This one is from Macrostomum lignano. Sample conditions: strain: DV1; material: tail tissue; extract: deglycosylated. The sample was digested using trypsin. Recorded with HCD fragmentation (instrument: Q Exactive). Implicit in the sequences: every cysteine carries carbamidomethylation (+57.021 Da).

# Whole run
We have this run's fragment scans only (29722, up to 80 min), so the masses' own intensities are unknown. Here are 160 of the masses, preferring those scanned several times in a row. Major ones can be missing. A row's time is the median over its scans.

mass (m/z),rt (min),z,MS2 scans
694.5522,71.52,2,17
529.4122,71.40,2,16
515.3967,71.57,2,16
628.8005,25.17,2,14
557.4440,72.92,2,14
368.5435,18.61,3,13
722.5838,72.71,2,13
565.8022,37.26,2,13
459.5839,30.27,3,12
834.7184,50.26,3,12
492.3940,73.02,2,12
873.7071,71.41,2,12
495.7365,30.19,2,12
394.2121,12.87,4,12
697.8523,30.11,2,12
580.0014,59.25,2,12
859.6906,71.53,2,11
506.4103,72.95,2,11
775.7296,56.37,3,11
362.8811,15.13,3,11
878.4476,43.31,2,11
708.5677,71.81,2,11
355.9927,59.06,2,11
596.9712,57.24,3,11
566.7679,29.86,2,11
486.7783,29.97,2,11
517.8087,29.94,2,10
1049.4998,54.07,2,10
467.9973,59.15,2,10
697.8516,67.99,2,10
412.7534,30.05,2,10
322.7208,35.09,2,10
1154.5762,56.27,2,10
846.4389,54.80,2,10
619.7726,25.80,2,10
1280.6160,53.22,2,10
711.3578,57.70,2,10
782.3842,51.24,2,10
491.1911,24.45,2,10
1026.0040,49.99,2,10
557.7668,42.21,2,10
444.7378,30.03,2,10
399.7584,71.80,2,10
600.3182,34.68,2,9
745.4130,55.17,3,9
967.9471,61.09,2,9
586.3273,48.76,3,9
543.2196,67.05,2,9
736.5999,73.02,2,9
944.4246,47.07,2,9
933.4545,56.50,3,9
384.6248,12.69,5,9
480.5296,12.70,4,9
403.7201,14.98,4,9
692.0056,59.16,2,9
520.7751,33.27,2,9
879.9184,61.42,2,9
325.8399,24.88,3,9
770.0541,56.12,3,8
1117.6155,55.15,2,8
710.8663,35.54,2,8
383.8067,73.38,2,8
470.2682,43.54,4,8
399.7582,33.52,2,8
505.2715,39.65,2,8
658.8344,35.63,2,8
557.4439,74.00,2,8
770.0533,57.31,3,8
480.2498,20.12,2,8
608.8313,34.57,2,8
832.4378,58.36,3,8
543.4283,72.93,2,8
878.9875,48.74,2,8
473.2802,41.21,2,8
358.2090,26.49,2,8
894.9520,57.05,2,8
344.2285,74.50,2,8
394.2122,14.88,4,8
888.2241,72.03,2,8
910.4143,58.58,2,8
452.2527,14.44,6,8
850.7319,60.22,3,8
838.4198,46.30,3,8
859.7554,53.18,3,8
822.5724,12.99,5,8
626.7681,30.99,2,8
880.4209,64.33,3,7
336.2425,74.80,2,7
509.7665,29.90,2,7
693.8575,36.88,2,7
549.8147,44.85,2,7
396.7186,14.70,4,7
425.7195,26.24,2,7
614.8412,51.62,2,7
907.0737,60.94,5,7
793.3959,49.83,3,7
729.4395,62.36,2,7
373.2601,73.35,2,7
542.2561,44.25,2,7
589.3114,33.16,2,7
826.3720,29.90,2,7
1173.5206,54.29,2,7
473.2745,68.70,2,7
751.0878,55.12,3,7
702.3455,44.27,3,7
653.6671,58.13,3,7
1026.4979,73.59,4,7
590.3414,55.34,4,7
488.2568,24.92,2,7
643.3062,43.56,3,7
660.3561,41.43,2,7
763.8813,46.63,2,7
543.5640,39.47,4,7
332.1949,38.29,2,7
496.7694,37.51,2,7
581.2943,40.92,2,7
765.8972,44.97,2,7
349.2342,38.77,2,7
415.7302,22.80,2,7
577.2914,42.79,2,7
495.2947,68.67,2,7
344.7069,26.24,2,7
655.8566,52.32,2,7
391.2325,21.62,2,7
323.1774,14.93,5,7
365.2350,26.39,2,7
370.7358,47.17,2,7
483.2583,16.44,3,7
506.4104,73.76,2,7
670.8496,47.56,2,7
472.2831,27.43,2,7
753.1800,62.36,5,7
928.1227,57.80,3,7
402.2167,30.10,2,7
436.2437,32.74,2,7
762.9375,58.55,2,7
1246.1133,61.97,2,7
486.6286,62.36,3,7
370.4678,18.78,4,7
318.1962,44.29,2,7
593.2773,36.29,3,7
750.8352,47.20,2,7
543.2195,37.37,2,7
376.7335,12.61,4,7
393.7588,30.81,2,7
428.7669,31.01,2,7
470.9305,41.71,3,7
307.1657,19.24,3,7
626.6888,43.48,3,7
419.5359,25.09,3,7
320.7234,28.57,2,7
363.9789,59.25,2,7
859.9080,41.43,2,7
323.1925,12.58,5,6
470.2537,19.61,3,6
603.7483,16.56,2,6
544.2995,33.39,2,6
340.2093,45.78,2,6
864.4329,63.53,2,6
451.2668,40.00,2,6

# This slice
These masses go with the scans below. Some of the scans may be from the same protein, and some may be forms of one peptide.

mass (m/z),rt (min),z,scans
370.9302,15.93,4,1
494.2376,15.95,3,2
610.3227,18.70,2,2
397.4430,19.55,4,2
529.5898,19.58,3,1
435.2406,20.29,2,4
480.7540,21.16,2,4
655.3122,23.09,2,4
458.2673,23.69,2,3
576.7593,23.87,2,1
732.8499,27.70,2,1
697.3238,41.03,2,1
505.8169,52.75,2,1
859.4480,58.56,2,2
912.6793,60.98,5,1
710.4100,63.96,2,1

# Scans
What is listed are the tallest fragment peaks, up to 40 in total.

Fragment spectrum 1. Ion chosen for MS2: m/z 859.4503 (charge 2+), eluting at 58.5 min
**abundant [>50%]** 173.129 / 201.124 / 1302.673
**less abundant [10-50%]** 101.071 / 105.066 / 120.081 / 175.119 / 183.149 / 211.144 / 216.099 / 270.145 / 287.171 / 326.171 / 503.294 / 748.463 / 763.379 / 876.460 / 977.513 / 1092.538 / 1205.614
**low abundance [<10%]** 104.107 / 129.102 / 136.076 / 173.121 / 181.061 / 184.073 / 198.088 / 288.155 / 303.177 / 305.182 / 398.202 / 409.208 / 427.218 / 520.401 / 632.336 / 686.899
Leading candidate: SLSQPLDTLMESIQR (90%)
Matched peaks:
mz,ion
101.071,imm. Q
173.129,a_2
175.119,y_1
183.149,internal-PL-CO
198.088,internal-SQ-H2O
201.124,b_2
211.144,internal-PL
216.099,internal-SQ
270.145,b_3-H2O
288.155,b_3
303.177,y_2
326.171,internal-PLD
398.202,b_4-H2O
427.218,internal-PLDT
503.294,y_4
632.336,y_5
763.379,y_6
876.460,y_7
977.513,y_8
1092.538,y_9
1205.614,y_10
1302.673,y_11

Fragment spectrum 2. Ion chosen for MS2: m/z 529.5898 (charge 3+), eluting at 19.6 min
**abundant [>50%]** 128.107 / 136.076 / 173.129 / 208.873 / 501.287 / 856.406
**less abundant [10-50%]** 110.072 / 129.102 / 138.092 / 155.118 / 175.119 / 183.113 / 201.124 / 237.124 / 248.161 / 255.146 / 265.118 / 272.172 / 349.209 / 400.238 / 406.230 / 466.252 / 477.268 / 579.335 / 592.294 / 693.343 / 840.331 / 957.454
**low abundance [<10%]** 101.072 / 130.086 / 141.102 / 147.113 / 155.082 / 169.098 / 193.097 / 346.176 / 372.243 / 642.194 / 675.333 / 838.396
Leading candidate: VVHCDGGDPALGHPR (90%)
Matched peaks:
mz,ion
110.072,imm. H
175.119,y_1
255.146,y_2-NH3
272.172,y_2
466.252,y_4
579.335,y_5
840.331,b_8
Probably co-isolated: VTYTDAGTTK (2+, m/z 528.76): y_1 147.113, b_2 201.124, y_2 248.161, y_3 349.209, y_4 406.230, y_5 477.268, y_6 592.294, y_7 693.343, y_8 856.406, y_9 957.454

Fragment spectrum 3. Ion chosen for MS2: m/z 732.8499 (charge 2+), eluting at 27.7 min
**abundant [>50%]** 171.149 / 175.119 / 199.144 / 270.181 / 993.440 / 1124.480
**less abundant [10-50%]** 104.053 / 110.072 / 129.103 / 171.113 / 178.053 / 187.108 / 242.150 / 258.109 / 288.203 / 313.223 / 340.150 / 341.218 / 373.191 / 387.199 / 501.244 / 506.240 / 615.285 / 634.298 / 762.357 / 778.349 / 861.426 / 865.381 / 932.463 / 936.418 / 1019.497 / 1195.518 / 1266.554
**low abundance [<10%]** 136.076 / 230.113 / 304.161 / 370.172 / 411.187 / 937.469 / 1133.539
Leading candidate: VVAAMGASYNNPDR (99%)
Matched peaks:
mz,ion
104.053,imm. M
136.076,imm. Y
171.113,internal-VA
171.149,a_2
175.119,y_1
199.144,b_2
242.150,internal-VAA
270.181,b_3
313.223,a_4
341.218,b_4
370.172,y_3-NH3
373.191,internal-VAAM
387.199,y_3
501.244,y_4
615.285,y_5
778.349,y_6
865.381,y_7
936.418,y_8
993.440,y_9
1124.480,y_10
1195.518,y_11
1266.554,y_12

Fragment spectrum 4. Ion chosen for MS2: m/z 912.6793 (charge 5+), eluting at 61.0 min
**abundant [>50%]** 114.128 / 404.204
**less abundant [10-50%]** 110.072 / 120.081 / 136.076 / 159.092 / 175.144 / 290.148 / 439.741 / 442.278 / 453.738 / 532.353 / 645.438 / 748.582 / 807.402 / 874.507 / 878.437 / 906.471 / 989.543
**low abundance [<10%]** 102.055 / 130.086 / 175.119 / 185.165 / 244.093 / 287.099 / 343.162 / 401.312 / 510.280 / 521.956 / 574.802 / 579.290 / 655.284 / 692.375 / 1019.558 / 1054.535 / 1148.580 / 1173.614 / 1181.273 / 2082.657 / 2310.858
Leading candidate: none found

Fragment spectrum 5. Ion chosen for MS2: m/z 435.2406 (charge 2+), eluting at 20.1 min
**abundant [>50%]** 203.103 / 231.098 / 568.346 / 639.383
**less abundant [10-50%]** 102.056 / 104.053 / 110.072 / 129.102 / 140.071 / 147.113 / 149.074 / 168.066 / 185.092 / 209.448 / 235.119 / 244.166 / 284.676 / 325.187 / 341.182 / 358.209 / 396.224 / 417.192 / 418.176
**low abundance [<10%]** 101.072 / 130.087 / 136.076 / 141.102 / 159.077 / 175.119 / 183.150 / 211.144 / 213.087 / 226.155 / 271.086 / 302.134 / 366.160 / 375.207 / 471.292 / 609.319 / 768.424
Leading candidate: no reliable match

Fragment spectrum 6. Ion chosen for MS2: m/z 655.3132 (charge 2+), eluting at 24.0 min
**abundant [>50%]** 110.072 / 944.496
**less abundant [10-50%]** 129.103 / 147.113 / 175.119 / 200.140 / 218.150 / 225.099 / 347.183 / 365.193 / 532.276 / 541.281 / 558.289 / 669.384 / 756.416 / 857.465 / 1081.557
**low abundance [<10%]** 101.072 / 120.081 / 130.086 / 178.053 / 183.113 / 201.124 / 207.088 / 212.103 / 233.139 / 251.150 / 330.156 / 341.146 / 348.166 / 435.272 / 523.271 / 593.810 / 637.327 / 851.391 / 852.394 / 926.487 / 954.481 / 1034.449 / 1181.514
Leading candidate: KFDEMTPNEAK (90%)
Matched peaks:
mz,ion
120.081,imm. F
129.103,y_1-H2O
130.086,y_1-NH3
147.113,y_1
200.140,y_2-H2O
201.124,y_2-NH3
218.150,y_2
558.289,y_5
1034.449,y_9
1181.514,y_10

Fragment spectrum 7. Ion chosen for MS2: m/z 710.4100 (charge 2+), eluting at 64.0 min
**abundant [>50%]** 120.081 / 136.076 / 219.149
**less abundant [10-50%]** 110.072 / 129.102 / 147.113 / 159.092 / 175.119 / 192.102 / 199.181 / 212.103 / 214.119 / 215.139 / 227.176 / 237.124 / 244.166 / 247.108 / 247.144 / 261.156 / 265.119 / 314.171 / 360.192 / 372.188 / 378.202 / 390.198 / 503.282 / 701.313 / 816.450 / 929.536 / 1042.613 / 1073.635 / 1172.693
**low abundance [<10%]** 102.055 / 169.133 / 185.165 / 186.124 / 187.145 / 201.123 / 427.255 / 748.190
Leading candidate: YTLLLAELLENK (99%)
Matched peaks:
mz,ion
102.055,imm. E
129.102,y_1-H2O
136.076,imm. Y
147.113,y_1
237.124,a_2
247.108,b_2-H2O
261.156,y_2
265.119,b_2
314.171,internal-LAE
360.192,b_3-H2O
372.188,y_3-H2O
378.202,b_3
390.198,y_3
427.255,internal-LLAE
503.282,y_4
816.450,y_7
929.536,y_8
1042.613,y_9

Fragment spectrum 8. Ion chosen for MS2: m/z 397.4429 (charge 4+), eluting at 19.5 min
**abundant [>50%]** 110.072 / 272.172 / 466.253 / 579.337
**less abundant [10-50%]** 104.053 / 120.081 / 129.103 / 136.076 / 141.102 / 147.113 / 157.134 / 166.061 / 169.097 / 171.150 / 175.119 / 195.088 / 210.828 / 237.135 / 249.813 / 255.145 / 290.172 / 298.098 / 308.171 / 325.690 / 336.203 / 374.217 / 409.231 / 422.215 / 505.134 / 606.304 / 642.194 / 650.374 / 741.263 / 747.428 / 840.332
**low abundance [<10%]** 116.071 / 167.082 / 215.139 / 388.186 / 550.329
The same neutral mass as scan 2, in a different charge state and at about the same time. Recurring here: that scan's b_8, y_1, y_2, y_4 and y_5.
Leading candidate: VVHCDGGDPALGHPR (99%)
Matched peaks:
mz,ion
110.072,imm. H
141.102,internal-PA-CO
169.097,internal-PA
171.150,a_2
175.119,y_1
195.088,internal-GH
237.135,internal-VH
249.813,y_7³⁺
255.145,y_2-NH3
272.172,y_2
290.172,y_5²⁺
298.098,internal-HC
308.171,internal-LGH
325.690,y_6²⁺
336.203,b_3
374.217,y_7²⁺
409.231,y_3
466.253,y_4
579.337,y_5
650.374,y_6
747.428,y_7
840.332,b_8

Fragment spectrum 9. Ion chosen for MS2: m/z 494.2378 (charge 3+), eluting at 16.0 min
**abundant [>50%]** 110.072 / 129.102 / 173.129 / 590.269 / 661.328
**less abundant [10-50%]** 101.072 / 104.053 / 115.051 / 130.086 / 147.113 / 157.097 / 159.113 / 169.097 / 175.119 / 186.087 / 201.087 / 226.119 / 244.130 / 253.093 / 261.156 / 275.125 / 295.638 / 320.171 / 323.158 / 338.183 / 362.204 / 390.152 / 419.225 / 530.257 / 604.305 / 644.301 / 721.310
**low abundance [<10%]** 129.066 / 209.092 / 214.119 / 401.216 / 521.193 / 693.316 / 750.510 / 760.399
Leading candidate: SIHHDMVGGQGTNK (99%)
Matched peaks:
mz,ion
101.072,imm. Q
104.053,imm. M
110.072,imm. H
115.051,internal-GG
129.102,y_1-H2O
130.086,y_1-NH3
147.113,y_1
157.097,internal-VG
173.129,a_2
186.087,internal-GQ
214.119,internal-VGG
244.130,y_2-NH3
253.093,internal-HD
261.156,y_2
275.125,internal-HH
295.638,b_5²⁺
320.171,b_3-H2O
338.183,b_3
362.204,y_3
390.152,internal-HHD
401.216,y_4-H2O
419.225,y_4
521.193,internal-HHDM
530.257,y_5-NH3
590.269,b_5
604.305,y_6
644.301,y_7-NH3
661.328,y_7
693.316,a_6
721.310,b_6
760.399,y_8

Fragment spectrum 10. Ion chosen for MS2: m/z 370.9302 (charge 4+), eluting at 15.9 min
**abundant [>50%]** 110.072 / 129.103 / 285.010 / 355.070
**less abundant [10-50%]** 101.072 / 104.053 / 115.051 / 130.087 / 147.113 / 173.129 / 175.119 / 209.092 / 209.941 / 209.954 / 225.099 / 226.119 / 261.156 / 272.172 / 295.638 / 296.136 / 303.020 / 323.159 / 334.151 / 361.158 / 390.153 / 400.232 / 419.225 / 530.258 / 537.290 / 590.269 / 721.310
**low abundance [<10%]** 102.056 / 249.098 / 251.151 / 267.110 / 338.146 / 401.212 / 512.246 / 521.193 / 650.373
Same neutral mass as scan 9, at another charge and at about the same time. Shared peaks include scan 9's b_5, b_5²⁺, b_6, y_1, y_2 and y_4.
Leading candidate: SIHHDMVGGQGTNK (90%)
Matched peaks:
mz,ion
101.072,imm. Q
104.053,imm. M
110.072,imm. H
129.103,y_1-H2O
130.087,y_1-NH3
147.113,y_1
173.129,a_2
261.156,y_2
295.638,b_5²⁺
361.158,b_6²⁺
390.153,internal-HHD
401.212,y_4-H2O
419.225,y_4
521.193,internal-HHDM
530.258,y_5-NH3
590.269,b_5
721.310,b_6

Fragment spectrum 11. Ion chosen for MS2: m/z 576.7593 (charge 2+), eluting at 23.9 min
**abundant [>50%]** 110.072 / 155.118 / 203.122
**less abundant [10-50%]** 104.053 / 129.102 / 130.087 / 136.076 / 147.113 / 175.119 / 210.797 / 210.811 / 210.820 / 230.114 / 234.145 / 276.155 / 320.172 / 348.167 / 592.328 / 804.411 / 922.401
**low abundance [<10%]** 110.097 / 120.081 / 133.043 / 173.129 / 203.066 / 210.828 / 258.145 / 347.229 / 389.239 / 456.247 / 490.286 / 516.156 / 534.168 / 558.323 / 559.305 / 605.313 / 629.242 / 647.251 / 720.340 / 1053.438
Leading candidate: VMSDDDTLEK (99%)
Matched peaks:
mz,ion
104.053,imm. M
129.102,y_1-H2O
130.087,y_1-NH3
147.113,y_1
203.122,a_2
258.145,y_2-H2O
276.155,y_2
389.239,y_3
490.286,y_4
605.313,y_5
720.340,y_6
922.401,y_8
1053.438,y_9

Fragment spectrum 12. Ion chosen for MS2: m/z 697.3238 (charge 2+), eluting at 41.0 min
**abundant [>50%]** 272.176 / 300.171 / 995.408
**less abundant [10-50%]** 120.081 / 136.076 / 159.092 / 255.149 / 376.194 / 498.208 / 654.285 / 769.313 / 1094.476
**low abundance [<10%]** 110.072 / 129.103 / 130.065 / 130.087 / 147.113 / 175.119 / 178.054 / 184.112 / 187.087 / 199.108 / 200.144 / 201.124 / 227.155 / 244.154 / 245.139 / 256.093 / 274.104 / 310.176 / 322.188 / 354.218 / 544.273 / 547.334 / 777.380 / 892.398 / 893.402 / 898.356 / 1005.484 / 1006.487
Leading candidate: WIVPEDYDNSR (99%)
Matched peaks:
mz,ion
136.076,imm. Y
159.092,imm. W
175.119,y_1
272.176,a_2
300.171,b_2
376.194,y_3
498.208,y_8²⁺
654.285,y_5
769.313,y_6
898.356,y_7
995.408,y_8
1094.476,y_9

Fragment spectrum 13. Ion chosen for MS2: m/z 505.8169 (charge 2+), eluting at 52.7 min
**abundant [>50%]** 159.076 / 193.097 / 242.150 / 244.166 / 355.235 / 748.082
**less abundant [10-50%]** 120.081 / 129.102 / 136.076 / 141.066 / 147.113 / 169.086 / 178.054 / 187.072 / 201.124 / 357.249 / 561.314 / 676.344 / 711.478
Leading candidate: DALLQLLPK (90%)
Matched peaks:
mz,ion
129.102,y_1-H2O
147.113,y_1
159.076,a_2
187.072,b_2
244.166,y_2
355.235,internal-LLQ
357.249,y_3
711.478,y_6

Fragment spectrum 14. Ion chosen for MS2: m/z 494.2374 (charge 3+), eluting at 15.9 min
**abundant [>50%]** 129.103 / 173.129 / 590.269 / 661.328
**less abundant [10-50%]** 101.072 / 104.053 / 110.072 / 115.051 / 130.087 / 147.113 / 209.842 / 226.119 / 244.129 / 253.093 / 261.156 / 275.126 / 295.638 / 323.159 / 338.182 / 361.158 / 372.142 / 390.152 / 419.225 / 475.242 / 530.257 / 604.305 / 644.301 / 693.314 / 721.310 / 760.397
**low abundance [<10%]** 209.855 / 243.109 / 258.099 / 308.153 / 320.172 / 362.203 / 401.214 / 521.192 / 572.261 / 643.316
The same precursor as scan 9 and at about the same time. Shared peaks include scan 9's b_6, y_1, y_2, y_3, y_4, y_6, y_7 and y_8.
Leading candidate: SIHHDMVGGQGTNK (99%)
Matched peaks:
mz,ion
101.072,imm. Q
104.053,imm. M
110.072,imm. H
115.051,internal-GG
129.103,y_1-H2O
130.087,y_1-NH3
147.113,y_1
173.129,a_2
243.109,internal-GGQ
244.129,y_2-NH3
253.093,internal-HD
261.156,y_2
275.126,internal-HH
295.638,b_5²⁺
320.172,b_3-H2O
338.182,b_3
361.158,b_6²⁺
362.203,y_3
390.152,internal-HHD
401.214,y_4-H2O
419.225,y_4
475.242,b_4
521.192,internal-HHDM
530.257,y_5-NH3
572.261,y_11²⁺
590.269,b_5
604.305,y_6
643.316,y_7-H2O
644.301,y_7-NH3
661.328,y_7
693.314,a_6
721.310,b_6
760.397,y_8

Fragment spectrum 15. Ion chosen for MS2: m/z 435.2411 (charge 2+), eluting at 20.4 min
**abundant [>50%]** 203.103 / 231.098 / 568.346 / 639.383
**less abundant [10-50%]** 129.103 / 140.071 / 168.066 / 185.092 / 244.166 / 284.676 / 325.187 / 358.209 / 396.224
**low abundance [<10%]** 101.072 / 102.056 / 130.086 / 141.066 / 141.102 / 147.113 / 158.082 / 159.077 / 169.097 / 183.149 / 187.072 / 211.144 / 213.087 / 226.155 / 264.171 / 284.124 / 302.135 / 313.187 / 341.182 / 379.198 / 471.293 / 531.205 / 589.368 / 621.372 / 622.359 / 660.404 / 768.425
Leading candidate: unassigned

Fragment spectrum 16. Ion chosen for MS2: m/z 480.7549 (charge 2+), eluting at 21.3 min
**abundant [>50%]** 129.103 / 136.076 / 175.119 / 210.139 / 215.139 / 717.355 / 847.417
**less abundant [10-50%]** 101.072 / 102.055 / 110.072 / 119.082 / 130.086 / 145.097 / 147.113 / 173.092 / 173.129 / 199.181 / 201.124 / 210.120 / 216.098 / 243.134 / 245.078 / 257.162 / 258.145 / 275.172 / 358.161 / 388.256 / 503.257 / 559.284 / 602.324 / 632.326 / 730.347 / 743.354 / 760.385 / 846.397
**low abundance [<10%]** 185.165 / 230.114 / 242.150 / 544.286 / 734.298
Leading candidate: ISQDELQK (99%)
Matched peaks:
mz,ion
101.072,imm. Q
102.055,imm. E
129.103,y_1-H2O
130.086,y_1-NH3
147.113,y_1
173.129,a_2
201.124,b_2
257.162,y_2-H2O
258.145,y_2-NH3
275.172,y_2
358.161,internal-DEL
388.256,y_3
632.326,y_5
743.354,y_6-NH3
760.385,y_6
847.417,y_7

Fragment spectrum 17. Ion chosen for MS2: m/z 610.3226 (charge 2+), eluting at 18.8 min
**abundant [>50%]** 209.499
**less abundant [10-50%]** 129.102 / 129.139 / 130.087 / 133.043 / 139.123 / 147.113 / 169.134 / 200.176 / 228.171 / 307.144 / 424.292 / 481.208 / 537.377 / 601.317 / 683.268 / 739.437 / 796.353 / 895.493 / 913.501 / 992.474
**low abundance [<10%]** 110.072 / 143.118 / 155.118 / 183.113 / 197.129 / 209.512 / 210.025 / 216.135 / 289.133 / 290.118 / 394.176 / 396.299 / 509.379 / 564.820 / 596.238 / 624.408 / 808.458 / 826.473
Leading candidate: none found

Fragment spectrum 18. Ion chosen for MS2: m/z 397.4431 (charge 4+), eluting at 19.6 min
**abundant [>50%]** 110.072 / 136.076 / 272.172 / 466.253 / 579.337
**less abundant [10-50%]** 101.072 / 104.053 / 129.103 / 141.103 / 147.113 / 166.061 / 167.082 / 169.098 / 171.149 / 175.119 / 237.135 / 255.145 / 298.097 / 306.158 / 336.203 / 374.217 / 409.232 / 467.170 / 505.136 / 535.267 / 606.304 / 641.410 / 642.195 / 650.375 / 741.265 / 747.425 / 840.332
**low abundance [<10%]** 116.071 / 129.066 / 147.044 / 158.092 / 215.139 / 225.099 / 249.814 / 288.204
Same precursor as scan 8 and at about the same time. Shared peaks include scan 8's y_2, y_3, y_4, y_5, y_6, y_7, y_7²⁺ and y_7³⁺.
Leading candidate: VVHCDGGDPALGHPR (99%)
Matched peaks:
mz,ion
110.072,imm. H
141.103,internal-PA-CO
158.092,y_1-NH3
169.098,internal-PA
171.149,a_2
175.119,y_1
237.135,internal-VH
249.814,y_7³⁺
255.145,y_2-NH3
272.172,y_2
298.097,internal-HC
336.203,b_3
374.217,y_7²⁺
409.232,y_3
466.253,y_4
579.337,y_5
650.375,y_6
747.425,y_7
840.332,b_8

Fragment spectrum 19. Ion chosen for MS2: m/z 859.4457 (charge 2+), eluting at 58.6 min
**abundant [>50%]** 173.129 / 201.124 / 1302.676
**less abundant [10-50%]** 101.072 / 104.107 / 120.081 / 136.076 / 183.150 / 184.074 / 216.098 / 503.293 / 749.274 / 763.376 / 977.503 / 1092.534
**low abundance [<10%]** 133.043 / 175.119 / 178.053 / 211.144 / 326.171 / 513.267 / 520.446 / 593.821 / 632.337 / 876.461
Same precursor as scan 1 and at about the same time. The peaks in common include that scan's y_1, y_4, y_5, y_6, y_7, y_8, y_9 and y_11.
Leading candidate: SLSQPLDTLMESIQR (99%)
Matched peaks:
mz,ion
101.072,imm. Q
173.129,a_2
175.119,y_1
183.150,internal-PL-CO
201.124,b_2
211.144,internal-PL
216.098,internal-SQ
326.171,internal-PLD
503.293,y_4
513.267,b_5
632.337,y_5
763.376,y_6
876.461,y_7
977.503,y_8
1092.534,y_9
1302.676,y_11

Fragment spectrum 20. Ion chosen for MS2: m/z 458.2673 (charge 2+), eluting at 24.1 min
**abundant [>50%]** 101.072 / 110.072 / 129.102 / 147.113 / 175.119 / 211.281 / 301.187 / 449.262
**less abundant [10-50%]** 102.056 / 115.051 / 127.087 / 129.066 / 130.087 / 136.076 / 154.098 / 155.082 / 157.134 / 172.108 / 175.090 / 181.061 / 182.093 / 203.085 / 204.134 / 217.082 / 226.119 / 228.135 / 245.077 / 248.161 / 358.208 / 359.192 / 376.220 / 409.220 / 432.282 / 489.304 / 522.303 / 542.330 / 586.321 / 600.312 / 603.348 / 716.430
Leading candidate: GGQQIATLK (55%)
Matched peaks:
mz,ion
101.072,imm. Q
115.051,b_2
129.102,y_1-H2O
130.087,y_1-NH3
147.113,y_1
432.282,y_4
449.262,precursor-H2O²⁺

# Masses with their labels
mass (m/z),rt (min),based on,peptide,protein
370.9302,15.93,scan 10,SIHHDMVGGQGTNK,Reticulocalbin-3 (A0A1I8GET2)
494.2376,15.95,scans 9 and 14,SIHHDMVGGQGTNK,Reticulocalbin-3 (A0A1I8GET2)
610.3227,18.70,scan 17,unlabelled,-
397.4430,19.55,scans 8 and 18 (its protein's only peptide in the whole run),VVHCDGGDPALGHPR,Zinc finger CHCC-type domain-containing protein (A0A267GKV6) (rests on one peptide)
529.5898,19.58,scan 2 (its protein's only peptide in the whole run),VVHCDGGDPALGHPR,Zinc finger CHCC-type domain-containing protein (A0A267GKV6) (rests on one peptide)
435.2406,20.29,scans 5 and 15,unlabelled,-
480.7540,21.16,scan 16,ISQDELQK,Reticulocalbin-3 (A0A1I8GET2)
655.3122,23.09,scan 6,KFDEMTPNEAK,Reticulocalbin-3 (A0A1I8GET2)
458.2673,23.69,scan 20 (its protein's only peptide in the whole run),GGQQIATLK (uncertain),"Uncharacterized protein (A0A267FEX1), if the peptide is right (rests on one peptide)"
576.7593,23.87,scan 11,VMSDDDTLEK,UV excision repair protein RAD23 (A0A1I8IHX8)
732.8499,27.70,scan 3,VVAAMGASYNNPDR,UV excision repair protein RAD23 (A0A1I8IHX8)
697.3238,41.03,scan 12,WIVPEDYDNSR,Reticulocalbin-3 (A0A1I8GET2)
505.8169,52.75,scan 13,DALLQLLPK,Reticulocalbin-3 (A0A1I8GET2)
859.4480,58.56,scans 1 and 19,SLSQPLDTLMESIQR,F-ATPase delta subunit (A0A267ERI7)
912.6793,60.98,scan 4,unlabelled,-
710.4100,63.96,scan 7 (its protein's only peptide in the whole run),YTLLLAELLENK,Fe2OG dioxygenase domain-containing protein (A0A1I8HIR3) (rests on one peptide)

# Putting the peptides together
- Scans 3 and 11: 2 peptides of UV excision repair protein RAD23 (A0A1I8IHX8). These scans cover residues 104-113 and 209-222 of its 1655 residues.
- Scans 6, 9, 10, 12, 13, 14 and 16: 5 peptides of Reticulocalbin-3 (A0A1I8GET2). These scans cover residues 83-102, 111-118, 160-173 and 292-302 of its 441 residues.